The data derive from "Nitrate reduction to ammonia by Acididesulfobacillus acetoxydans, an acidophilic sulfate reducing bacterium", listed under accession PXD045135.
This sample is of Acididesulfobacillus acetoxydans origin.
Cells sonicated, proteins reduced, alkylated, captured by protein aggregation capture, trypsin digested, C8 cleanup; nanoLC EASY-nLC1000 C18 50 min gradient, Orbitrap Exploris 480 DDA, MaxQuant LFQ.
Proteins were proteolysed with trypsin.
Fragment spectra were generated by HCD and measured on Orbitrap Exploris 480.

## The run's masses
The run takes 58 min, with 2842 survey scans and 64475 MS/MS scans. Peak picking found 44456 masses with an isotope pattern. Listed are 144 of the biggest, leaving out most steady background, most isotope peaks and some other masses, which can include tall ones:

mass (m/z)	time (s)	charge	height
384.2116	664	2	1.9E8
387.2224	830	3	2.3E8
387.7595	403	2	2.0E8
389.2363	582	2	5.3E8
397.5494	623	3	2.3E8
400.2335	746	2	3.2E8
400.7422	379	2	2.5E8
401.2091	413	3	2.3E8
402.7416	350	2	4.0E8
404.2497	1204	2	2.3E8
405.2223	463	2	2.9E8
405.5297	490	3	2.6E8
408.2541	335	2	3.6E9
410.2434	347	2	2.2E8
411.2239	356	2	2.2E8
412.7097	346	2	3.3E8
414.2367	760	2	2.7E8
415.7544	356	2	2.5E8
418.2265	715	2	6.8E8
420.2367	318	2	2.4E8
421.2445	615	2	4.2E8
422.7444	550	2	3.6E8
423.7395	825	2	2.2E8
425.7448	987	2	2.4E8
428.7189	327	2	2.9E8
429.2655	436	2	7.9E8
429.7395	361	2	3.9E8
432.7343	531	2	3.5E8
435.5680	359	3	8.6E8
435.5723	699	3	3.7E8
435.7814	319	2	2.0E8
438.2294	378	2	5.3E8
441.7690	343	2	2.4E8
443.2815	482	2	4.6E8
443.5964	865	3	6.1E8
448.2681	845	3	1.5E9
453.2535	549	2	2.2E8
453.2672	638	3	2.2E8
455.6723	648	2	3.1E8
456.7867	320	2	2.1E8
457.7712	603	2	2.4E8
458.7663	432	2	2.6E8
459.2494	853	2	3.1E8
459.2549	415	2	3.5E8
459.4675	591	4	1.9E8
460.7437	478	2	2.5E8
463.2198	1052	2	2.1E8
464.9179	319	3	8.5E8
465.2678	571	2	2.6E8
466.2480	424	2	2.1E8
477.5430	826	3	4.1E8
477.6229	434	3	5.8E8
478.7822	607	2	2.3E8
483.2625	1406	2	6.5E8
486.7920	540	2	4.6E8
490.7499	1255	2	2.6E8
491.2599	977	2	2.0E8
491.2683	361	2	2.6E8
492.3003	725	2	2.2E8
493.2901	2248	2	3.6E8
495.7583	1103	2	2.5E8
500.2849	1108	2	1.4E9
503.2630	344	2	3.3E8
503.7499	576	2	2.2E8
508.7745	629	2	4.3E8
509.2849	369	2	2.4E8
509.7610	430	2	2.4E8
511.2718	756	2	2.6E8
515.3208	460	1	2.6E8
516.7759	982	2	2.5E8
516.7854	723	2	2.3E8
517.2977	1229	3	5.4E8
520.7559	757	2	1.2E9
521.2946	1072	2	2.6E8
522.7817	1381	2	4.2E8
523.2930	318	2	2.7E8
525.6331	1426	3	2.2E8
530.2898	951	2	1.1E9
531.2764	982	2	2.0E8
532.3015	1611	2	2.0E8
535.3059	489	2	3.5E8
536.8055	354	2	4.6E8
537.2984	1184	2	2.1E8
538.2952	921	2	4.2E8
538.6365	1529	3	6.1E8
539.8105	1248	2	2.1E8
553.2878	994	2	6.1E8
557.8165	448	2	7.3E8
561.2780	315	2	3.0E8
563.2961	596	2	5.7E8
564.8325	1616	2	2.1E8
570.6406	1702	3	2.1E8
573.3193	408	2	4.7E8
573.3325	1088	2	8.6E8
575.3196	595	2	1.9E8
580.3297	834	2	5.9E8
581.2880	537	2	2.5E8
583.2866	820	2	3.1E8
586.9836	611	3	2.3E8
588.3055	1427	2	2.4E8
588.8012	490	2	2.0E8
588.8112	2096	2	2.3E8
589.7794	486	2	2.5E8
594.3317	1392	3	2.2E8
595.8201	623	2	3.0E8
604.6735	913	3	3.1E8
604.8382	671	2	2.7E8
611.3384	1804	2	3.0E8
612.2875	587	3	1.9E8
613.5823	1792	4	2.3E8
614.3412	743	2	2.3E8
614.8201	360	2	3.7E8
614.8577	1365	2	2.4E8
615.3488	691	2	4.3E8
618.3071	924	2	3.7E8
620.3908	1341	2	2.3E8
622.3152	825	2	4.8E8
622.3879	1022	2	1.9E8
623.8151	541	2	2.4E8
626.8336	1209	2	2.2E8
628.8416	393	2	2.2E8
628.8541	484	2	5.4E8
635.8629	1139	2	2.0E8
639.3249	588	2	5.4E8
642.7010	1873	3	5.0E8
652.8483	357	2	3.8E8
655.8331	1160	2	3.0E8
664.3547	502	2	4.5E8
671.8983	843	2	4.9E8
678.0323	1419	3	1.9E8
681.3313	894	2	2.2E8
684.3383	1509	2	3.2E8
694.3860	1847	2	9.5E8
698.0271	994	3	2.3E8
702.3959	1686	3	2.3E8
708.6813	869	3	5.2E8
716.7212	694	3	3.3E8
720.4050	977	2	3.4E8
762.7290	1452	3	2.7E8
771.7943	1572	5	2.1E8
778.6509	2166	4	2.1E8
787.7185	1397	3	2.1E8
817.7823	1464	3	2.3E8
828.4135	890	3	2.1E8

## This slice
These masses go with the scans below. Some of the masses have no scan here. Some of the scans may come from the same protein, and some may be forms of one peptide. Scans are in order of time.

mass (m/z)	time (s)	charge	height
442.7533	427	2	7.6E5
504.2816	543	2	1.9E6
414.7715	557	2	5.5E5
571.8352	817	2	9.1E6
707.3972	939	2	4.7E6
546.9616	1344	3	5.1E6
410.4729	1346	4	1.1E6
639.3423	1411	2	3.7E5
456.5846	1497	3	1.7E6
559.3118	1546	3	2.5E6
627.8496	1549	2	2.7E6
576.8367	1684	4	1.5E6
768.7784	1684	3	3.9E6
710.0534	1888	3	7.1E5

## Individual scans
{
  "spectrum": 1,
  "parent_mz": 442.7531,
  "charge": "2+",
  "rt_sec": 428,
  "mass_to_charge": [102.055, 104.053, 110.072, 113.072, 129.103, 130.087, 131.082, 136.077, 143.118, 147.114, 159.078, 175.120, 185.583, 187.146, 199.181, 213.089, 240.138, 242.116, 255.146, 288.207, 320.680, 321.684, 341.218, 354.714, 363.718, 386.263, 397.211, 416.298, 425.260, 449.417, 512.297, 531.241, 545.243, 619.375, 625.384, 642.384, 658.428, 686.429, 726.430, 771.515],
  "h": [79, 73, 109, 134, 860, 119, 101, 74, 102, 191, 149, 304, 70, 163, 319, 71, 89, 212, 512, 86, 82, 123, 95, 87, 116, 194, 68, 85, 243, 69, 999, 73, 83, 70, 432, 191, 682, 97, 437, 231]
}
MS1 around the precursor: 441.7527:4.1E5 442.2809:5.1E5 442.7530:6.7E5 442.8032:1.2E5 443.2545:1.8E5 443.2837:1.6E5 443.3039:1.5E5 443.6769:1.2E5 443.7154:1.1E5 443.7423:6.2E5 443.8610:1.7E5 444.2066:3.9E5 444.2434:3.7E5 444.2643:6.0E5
Identified fragments: 175.120 y1 +R; 288.207 y2 +L; 425.260 y3 +H; 512.297 y4 +S; 625.384 y5 +I; 726.430 y6 +T; 363.718 y6^2+; 159.078 b2 +GT; 354.714 y6-H2O^2+; 242.116 b3-H2O; 131.082 a2; 110.072 imm H
Peptide call: GTTISHLR
Match confidence: very strong, 99%

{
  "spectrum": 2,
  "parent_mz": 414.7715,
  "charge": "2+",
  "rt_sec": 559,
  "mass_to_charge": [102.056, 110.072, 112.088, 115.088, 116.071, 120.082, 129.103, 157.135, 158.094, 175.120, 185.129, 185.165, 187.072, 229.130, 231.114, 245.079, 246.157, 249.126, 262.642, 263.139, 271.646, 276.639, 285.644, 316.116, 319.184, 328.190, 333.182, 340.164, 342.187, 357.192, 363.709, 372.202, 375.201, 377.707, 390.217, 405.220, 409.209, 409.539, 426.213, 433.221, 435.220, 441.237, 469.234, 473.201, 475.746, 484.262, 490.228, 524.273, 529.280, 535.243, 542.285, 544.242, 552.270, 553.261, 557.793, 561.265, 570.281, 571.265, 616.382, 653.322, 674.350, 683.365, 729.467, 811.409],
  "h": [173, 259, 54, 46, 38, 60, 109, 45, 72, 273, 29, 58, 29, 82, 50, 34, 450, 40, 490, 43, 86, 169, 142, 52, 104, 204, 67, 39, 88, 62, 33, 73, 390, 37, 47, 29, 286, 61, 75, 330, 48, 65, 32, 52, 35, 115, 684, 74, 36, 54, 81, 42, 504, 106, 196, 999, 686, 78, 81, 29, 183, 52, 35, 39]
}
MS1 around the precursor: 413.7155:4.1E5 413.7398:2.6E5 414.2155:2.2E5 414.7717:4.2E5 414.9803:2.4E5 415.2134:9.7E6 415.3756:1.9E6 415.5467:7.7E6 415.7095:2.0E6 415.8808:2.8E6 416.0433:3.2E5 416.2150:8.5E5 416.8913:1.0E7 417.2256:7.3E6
Identified fragments: 175.120 y1 +R; 616.382 y5; 729.467 y6 +I; 328.190 b3 +VID; 158.094 y1-NH3; 185.165 a2; 112.088 imm R-NH3
Peptide call: VIDKVVR
Match confidence: weak, 45%

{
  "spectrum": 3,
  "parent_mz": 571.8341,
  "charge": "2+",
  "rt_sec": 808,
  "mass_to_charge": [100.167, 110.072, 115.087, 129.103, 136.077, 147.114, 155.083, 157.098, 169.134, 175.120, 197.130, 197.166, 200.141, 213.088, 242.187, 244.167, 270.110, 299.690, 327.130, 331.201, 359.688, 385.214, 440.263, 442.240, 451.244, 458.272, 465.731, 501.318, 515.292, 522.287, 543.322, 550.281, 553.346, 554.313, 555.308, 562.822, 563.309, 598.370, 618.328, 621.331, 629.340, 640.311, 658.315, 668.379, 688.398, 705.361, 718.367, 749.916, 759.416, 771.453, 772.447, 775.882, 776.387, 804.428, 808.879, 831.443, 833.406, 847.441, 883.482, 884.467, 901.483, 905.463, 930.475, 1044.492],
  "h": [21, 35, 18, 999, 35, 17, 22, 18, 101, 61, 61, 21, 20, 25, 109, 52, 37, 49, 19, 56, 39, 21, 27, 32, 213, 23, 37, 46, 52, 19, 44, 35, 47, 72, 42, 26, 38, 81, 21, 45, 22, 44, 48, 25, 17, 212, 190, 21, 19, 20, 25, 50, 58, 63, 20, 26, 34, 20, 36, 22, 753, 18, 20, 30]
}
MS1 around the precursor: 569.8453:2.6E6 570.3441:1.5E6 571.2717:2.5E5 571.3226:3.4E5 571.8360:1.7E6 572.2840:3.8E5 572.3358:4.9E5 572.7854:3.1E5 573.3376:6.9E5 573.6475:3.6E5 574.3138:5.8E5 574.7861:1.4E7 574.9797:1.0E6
Identified fragments: 147.114 y1 +K; 244.167 y2 +P; 331.201 y3 +S; 618.328 y5 +TW; 705.361 y6 +S; 804.428 y7 +V; 901.483 y8 +P; 451.244 y8^2+; 515.292 y9^2+ +K; 242.187 b2 +LK; 129.103 y1-H2O; 883.482 y8-H2O; 884.467 y8-NH3; 442.240 y8-H2O^2+; 562.822 precursor-H2O^2+
Peptide call: LKPVSTWSPK
Match confidence: very strong, 99%

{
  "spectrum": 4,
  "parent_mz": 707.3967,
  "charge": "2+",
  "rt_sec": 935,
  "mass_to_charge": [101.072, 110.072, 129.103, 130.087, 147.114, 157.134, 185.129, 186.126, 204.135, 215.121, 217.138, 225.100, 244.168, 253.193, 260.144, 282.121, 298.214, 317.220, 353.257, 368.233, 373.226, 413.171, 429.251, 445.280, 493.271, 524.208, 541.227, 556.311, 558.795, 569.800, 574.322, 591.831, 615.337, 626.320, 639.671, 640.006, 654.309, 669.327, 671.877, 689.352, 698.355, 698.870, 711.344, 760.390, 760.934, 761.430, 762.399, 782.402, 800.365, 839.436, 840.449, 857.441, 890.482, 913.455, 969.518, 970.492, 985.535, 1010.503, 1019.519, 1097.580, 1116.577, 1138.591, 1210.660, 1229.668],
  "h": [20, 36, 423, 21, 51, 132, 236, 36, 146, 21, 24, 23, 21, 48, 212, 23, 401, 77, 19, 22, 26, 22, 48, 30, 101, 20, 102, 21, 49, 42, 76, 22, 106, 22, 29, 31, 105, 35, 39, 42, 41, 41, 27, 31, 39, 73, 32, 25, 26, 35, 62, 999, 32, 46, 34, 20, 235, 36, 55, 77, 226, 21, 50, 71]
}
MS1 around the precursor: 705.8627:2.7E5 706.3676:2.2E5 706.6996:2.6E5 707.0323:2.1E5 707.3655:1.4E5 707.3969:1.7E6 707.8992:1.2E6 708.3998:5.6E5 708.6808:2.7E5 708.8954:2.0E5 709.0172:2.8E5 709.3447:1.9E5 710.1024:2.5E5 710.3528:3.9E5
Identified fragments: 147.114 y1 +K; 204.135 y2 +G; 317.220 y3 +I; 445.280 y4 +Q; 574.322 y5 +E; 689.352 y6 +D; 760.390 y7 +A; 857.441 y8 +P; 985.535 y9 +K; 493.271 y9^2+; 1116.577 y10 +M; 558.795 y10^2+; 1229.668 y11 +I; 615.337 y11^2+; 671.877 y12^2+ +L; 185.129 b2 +AL; 298.214 b3 +I; 429.251 b4 +M; 969.518 b9; 1097.580 b10 +Q; 1210.660 b11 +I; 129.103 y1-H2O; 130.087 y1-NH3; 186.126 y2-H2O; 556.311 y5-H2O; 839.436 y8-H2O; 157.134 a2; 260.144 internal-MK; 373.226 internal-IMK; 413.171 internal-PADE; 541.227 internal-PADEQ; 654.309 internal-PADEQI; 101.072 imm Q
Peptide call: ALIMKPADEQIGK
Match confidence: very strong, 99%

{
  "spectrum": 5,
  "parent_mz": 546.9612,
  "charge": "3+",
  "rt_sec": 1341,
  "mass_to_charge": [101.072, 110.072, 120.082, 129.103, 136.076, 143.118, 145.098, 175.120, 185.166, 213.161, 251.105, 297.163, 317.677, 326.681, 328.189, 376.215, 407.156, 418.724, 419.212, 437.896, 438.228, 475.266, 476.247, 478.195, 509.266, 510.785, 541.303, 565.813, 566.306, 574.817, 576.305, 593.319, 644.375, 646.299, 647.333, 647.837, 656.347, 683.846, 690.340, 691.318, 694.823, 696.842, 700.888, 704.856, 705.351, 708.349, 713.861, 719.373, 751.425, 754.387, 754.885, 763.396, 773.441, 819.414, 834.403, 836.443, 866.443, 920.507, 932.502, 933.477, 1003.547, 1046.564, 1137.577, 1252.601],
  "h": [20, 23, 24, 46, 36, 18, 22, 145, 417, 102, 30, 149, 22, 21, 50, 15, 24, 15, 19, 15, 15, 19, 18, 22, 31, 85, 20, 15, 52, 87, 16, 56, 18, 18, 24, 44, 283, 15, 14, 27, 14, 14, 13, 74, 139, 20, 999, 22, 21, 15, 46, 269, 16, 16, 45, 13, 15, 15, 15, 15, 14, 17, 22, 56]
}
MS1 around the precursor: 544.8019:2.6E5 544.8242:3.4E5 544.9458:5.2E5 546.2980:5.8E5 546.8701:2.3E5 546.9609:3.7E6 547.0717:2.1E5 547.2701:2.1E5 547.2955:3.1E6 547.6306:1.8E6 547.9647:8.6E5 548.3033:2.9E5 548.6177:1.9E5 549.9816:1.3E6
Identified fragments: 175.120 y1 +R; 593.319 y4 +FRD; 297.163 y4^2+; 708.349 y5 +D; 836.443 y6 +K; 418.724 y6^2+; 475.266 y7^2+ +L; 510.785 y8^2+ +A; 574.817 y9^2+ +Q; 656.347 y10^2+ +Y; 713.861 y11^2+ +D; 476.247 y11^3+; 763.396 y12^2+ +V; 509.266 y12^3+; 213.161 b2 +LV; 328.189 b3 +D; 1046.564 b9; 691.318 y5-NH3; 819.414 y6-NH3; 932.502 y7-NH3; 565.813 y9-H2O^2+; 566.306 y9-NH3^2+; 647.837 y10-NH3^2+; 704.856 y11-H2O^2+; 705.351 y11-NH3^2+; 754.387 y12-H2O^2+; 754.885 y12-NH3^2+; 185.166 a2; 407.156 internal-DYQ; 478.195 internal-DYQA; 101.072 imm Q; 120.082 imm F; 136.076 imm Y
Peptide call: LVDYQALKDFRDR
Match confidence: very strong, 99%

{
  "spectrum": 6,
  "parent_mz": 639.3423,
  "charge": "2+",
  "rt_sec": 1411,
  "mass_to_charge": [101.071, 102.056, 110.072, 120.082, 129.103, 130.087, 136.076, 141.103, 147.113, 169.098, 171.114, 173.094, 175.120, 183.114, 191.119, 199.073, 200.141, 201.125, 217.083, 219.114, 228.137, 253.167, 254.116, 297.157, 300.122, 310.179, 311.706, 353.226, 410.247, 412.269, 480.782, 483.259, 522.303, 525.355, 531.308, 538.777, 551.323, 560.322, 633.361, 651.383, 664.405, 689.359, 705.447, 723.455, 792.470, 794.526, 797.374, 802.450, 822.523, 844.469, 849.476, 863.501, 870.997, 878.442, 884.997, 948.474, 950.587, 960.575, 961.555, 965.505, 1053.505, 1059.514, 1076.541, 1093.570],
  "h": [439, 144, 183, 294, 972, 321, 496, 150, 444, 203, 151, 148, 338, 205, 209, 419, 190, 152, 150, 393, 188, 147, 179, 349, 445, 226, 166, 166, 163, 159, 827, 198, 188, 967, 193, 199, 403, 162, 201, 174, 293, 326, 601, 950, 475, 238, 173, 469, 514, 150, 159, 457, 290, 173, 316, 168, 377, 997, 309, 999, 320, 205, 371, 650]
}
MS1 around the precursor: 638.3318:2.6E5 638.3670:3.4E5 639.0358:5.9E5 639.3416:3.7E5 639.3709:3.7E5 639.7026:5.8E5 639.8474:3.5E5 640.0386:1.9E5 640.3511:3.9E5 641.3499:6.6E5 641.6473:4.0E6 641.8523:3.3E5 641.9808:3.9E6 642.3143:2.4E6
Identified fragments: 147.113 y1 +K; 310.179 y2 +Y; 551.323 y5 +AAV; 664.405 y6 +L; 792.470 y7 +Q; 863.501 y8 +A; 480.782 y9^2+ +P; 531.308 y10^2+ +T; 217.083 b2 +DT; 129.103 y1-H2O; 130.087 y1-NH3; 522.303 y10-H2O^2+; 199.073 b2-H2O; 300.122 b3-H2O; 297.157 internal-PAQ; 101.071 imm Q; 136.076 imm Y
Peptide call: DTTPAQLAAVYK
Match confidence: very strong, 99%
Likely also present: IRAALPTVQYLEREGAK (3+, m/z 639.04): 412.269 b4; 525.355 b5; 560.322 y5; 689.359 y6; 723.455 b7; 802.450 y7; 822.523 b8; 950.587 b9; 965.505 y8; 1093.570 y9

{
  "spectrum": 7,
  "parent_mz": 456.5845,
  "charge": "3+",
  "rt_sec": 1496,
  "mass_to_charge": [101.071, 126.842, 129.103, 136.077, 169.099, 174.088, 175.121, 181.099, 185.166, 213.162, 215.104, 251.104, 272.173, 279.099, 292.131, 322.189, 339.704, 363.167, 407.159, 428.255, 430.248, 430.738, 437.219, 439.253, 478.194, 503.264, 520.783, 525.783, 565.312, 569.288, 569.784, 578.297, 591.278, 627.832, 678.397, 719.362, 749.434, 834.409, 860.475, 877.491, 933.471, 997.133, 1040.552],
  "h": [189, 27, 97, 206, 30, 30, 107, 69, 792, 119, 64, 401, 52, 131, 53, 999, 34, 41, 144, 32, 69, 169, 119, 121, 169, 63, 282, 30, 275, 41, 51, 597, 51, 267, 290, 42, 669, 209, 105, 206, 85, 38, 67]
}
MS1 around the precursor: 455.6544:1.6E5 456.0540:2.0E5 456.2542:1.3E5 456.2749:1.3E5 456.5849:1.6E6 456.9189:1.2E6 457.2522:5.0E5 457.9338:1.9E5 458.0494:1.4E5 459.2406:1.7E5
Compared with scan 5, this peptide measures about 271.13 Da lighter. Shared peaks include that scan's b2 and y1. Moved by the same mass, divided by the ion's charge: scan 5's y4 to 322.189 (y2 here), y5 to 437.219 (y3 here), y6 to 565.312 (y4 here), y7^2+ to 339.704 (y5^2+ here), y9^2+ to 439.253 (y7^2+ here).
Identified fragments: 175.121 y1 +R; 322.189 y2 +F; 437.219 y3 +D; 565.312 y4 +K; 678.397 y5 +L; 339.704 y5^2+; 749.434 y6 +A; 877.491 y7 +Q; 439.253 y7^2+; 1040.552 y8 +Y; 520.783 y8^2+; 578.297 y9^2+ +D; 627.832 y10^2+ +V; 213.162 b2 +LV; 860.475 y7-NH3; 430.248 y7-H2O^2+; 430.738 y7-NH3^2+; 569.288 y9-H2O^2+; 569.784 y9-NH3^2+; 185.166 a2; 215.104 internal-VD; 251.104 internal-DY-CO; 279.099 internal-DY; 292.131 internal-YQ; 363.167 internal-YQA; 407.159 internal-DYQ; 428.255 internal-ALKD; 478.194 internal-DYQA; 101.071 imm Q; 136.077 imm Y
Peptide call: LVDYQALKDFR
Match confidence: very strong, 99%

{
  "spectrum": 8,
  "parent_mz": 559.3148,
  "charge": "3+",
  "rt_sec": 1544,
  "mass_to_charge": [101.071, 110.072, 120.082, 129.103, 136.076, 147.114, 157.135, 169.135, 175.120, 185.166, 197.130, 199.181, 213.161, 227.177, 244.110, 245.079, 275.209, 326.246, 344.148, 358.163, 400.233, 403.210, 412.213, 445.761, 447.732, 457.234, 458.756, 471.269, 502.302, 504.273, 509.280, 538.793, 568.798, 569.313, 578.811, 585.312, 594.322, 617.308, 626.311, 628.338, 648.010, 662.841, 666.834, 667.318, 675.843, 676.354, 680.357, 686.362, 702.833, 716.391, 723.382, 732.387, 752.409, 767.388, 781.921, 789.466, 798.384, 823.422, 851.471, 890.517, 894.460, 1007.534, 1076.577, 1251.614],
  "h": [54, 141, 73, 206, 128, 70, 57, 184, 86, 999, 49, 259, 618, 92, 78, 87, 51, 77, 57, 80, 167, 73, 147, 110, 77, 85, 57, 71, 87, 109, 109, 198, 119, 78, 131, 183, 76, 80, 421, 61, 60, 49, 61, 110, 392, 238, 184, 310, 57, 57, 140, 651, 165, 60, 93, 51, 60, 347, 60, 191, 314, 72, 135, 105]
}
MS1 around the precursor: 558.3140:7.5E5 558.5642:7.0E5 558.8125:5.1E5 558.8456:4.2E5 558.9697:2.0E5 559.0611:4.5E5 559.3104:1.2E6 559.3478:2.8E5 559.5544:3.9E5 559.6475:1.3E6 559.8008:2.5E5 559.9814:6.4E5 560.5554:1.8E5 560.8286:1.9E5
Identified fragments: 175.120 y1 +R; 400.233 y4 +PGA; 471.269 y5 +A; 585.312 y6 +N; 686.362 y7 +T; 823.422 y8 +H; 412.213 y8^2+; 894.460 y9 +A; 447.732 y9^2+; 1007.534 y10 +L; 504.273 y10^2+; 568.798 y11^2+ +E; 1251.614 y12 +D; 626.311 y12^2+; 675.843 y13^2+ +V; 732.387 y14^2+ +L; 781.921 y15^2+ +V; 213.161 b2 +LV; 326.246 b3 +L; 403.210 y8-H2O^2+; 617.308 y12-H2O^2+; 666.834 y13-H2O^2+; 723.382 y14-H2O^2+; 594.322 b11-H2O^2+; 185.166 a2; 245.079 internal-DE; 344.148 internal-VDE; 358.163 internal-DEL; 457.234 internal-LVDE; 110.072 imm H
Peptide call: LVLVDELAHTNAPGAR
Match confidence: very strong, 99%

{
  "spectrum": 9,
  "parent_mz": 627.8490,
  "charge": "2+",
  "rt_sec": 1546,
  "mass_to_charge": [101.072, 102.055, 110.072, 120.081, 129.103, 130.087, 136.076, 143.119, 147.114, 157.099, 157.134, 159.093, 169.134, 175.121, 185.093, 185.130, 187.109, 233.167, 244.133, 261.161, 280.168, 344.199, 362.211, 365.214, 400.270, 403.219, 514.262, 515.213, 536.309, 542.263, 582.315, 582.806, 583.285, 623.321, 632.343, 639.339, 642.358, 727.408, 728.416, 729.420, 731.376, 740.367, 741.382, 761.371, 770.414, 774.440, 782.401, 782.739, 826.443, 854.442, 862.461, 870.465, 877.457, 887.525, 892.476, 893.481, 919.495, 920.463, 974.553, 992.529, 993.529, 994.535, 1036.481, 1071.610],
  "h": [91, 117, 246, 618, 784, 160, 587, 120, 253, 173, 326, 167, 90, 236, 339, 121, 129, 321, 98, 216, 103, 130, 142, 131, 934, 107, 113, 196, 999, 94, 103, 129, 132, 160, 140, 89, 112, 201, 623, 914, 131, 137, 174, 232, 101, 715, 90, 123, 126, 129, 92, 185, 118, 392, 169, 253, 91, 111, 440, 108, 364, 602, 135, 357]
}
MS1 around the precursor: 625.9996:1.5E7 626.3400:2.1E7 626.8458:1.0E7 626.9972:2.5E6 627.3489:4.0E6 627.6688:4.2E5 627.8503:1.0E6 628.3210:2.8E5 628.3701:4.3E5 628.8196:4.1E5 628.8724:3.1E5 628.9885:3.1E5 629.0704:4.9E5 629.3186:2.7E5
Identified fragments: -
Peptide call: no confident match

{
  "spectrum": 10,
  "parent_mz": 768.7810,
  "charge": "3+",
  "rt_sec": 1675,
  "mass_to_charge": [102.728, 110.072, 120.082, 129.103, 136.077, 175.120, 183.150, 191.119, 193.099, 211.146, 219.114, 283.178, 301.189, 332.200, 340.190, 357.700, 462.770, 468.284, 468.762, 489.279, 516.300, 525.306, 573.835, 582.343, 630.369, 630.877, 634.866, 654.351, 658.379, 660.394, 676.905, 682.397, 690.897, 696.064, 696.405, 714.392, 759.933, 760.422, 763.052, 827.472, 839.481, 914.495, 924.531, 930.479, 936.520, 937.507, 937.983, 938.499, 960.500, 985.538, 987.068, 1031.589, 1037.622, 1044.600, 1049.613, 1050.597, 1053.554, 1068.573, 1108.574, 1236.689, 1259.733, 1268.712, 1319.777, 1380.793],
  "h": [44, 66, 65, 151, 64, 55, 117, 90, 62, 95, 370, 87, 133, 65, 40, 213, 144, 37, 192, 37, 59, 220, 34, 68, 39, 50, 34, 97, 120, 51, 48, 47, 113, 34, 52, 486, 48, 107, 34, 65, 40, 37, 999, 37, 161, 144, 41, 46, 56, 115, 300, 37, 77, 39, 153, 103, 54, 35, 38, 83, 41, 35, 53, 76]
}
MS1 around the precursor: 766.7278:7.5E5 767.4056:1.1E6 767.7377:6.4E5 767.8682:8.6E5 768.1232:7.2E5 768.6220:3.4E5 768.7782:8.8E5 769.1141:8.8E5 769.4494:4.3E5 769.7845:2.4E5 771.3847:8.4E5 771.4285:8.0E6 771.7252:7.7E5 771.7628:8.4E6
Identified fragments: 175.120 y1 +R; 489.279 y5; 714.392 y7 +PQ; 357.700 y7^2+; 827.472 y8 +L; 924.531 y9 +P; 462.770 y9^2+; 1037.622 y10 +I; 1319.777 y13 +PGK; 660.394 y13^2+; 987.068 y19^2+; 658.379 y19^3+; 219.114 b2 +FA; 332.200 b3 +L; 914.495 b8; 985.538 b9 +A; 1380.793 b13; 690.897 b13^2+; 682.397 b13-NH3^2+; 191.119 a2; 183.150 internal-LP-CO; 211.146 internal-LP; 283.178 internal-PGK; 340.190 internal-PLE; 468.284 internal-PLEK; 654.351 internal-PLEKDA; 120.082 imm F
Peptide call: FALPLEKDAPGKIPLPQGVSAR
Match confidence: strong, 90%

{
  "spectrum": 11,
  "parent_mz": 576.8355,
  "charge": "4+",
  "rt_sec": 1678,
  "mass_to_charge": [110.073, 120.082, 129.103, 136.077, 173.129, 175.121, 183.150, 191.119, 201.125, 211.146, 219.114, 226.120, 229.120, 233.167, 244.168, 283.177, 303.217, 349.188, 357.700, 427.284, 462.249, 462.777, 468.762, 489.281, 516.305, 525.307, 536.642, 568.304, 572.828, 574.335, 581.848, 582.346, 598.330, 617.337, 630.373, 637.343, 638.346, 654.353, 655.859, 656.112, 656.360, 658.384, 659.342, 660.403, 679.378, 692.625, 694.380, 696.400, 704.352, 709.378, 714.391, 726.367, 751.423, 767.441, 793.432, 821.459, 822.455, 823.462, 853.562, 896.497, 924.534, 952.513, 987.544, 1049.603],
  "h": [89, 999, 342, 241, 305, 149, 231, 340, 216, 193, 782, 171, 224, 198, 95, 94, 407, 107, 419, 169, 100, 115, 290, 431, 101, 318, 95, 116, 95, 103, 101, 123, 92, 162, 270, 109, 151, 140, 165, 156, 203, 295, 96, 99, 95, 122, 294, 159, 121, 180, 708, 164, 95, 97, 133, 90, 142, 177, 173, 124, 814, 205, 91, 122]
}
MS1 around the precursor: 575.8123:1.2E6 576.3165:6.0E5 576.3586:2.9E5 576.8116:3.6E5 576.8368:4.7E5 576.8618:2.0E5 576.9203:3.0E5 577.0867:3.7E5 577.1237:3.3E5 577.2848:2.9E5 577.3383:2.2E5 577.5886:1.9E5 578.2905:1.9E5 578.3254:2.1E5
The same neutral mass as scan 10, in a different charge state and at about the same time. Recurring here: scan 10's y1, y5, y7, y7^2+, y9, y9^2+, y13^2+ and y19^3+.
Identified fragments: 175.121 y1 +R; 489.281 y5; 617.337 y6 +Q; 714.391 y7 +P; 357.700 y7^2+; 924.534 y9 +PL; 462.777 y9^2+; 660.403 y13^2+; 658.384 y19^3+; 219.114 b2 +FA; 349.188 y7-NH3^2+; 896.497 b8-H2O; 191.119 a2; 226.120 internal-APG; 283.177 internal-PGK; 654.353 internal-PLEKDA; 120.082 imm F
Peptide call: FALPLEKDAPGKIPLPQGVSAR
Match confidence: strong, 90%

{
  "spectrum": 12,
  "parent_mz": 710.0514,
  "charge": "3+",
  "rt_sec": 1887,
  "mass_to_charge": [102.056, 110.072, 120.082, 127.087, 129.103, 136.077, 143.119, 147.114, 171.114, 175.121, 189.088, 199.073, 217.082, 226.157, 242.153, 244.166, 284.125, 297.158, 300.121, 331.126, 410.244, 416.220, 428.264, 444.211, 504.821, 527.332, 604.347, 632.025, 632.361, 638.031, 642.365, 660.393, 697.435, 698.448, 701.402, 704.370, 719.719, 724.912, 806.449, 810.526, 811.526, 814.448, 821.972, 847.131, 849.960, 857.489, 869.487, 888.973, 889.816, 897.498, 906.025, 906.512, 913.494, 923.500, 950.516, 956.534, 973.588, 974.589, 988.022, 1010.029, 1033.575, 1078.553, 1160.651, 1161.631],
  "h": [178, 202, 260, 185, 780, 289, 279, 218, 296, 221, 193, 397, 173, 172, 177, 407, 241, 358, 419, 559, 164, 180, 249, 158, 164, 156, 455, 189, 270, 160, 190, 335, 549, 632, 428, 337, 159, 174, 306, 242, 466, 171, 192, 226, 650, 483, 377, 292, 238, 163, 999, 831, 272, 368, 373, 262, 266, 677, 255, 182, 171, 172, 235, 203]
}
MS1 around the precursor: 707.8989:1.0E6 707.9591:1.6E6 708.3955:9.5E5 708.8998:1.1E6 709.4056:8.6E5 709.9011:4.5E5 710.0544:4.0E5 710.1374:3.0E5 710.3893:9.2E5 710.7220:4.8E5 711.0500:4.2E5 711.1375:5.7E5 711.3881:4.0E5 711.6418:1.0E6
Compared with scan 6, the neutral mass is about 850.46 Da heavier. Recurring here: scan 6's b2 and y1. Moved by the same mass, divided by the ion's charge: scan 6's y2 to 1160.651 (y10 here), y9^2+ to 906.025 (y17^2+ here), y10^2+ to 956.534 (y18^2+ here).
Identified fragments: 147.114 y1 +K; 244.166 y2 +P; 642.365 y6; 869.487 y8 +NL; 1160.651 y10 +YK; 701.402 y13^2+ +AAV; 821.972 y15^2+ +QL; 857.489 y16^2+ +A; 906.025 y17^2+ +P; 604.347 y17^3+; 956.534 y18^2+ +T; 638.031 y18^3+; 217.082 b2 +DT; 129.103 y1-H2O; 226.157 y2-H2O; 897.498 y17-NH3^2+; 199.073 b2-H2O; 300.121 b3-H2O; 950.516 b10-H2O; 189.088 a2; 704.370 precursor-NH3^3+; 242.153 internal-AAV; 297.158 internal-PAQ; 410.244 internal-PAQL; 136.077 imm Y
Peptide call: DTTPAQLAAVYKNLAQAQPK
Match confidence: strong, 90%
Likely also present: TGGDIYIGIVGPVR (2+, m/z 708.90): 175.121 y1; 331.126 b4; 428.264 y4; 444.211 b5; 527.332 y5; 697.435 y7; 810.526 y8; 973.588 y9

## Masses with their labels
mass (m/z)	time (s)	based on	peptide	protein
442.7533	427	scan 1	GTTISHLR	Pyruvate:ferredoxin oxidoreductase (A0A8S0WWS8)
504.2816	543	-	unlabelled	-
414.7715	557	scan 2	VIDKVVR (only a guess)	histidine kinase (A0A8S0Y274), if the peptide is right
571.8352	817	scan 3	LKPVSTWSPK	Penicillinase repressor (A0A8S0XAQ8)
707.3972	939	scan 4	ALIMKPADEQIGK	Pyruvate:ferredoxin oxidoreductase (A0A8S0WWS8)
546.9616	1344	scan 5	LVDYQALKDFRDR	Pyruvate:ferredoxin oxidoreductase (A0A8S0WWS8)
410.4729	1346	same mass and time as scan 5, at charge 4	LVDYQALKDFRDR	Pyruvate:ferredoxin oxidoreductase (A0A8S0WWS8)
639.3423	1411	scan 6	DTTPAQLAAVYK	Pyruvate:ferredoxin oxidoreductase (A0A8S0WWS8)
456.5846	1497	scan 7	LVDYQALKDFR	Pyruvate:ferredoxin oxidoreductase (A0A8S0WWS8)
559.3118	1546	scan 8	LVLVDELAHTNAPGAR	histidine kinase (A0A8S0Y274)
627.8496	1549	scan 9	unlabelled	-
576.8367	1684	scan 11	FALPLEKDAPGKIPLPQGVSAR	histidine kinase (A0A8S0Y274)
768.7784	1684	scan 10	FALPLEKDAPGKIPLPQGVSAR	histidine kinase (A0A8S0Y274)
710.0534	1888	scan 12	DTTPAQLAAVYKNLAQAQPK	Pyruvate:ferredoxin oxidoreductase (A0A8S0WWS8)

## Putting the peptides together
- Scans 1, 4, 5, 6, 7 and 12: 6 peptides of Pyruvate:ferredoxin oxidoreductase (DEACI_1074, A0A8S0WWS8). These scans cover residues 194-206, 368-387, 461-468 and 763-775 of its 1179 residues.
- Scans 8, 10 and 11: 2 peptides of histidine kinase (DEACI_0998, A0A8S0Y274). These scans cover residues 104-119 and 881-902 of its 905 residues. Scan 2 may belong here too.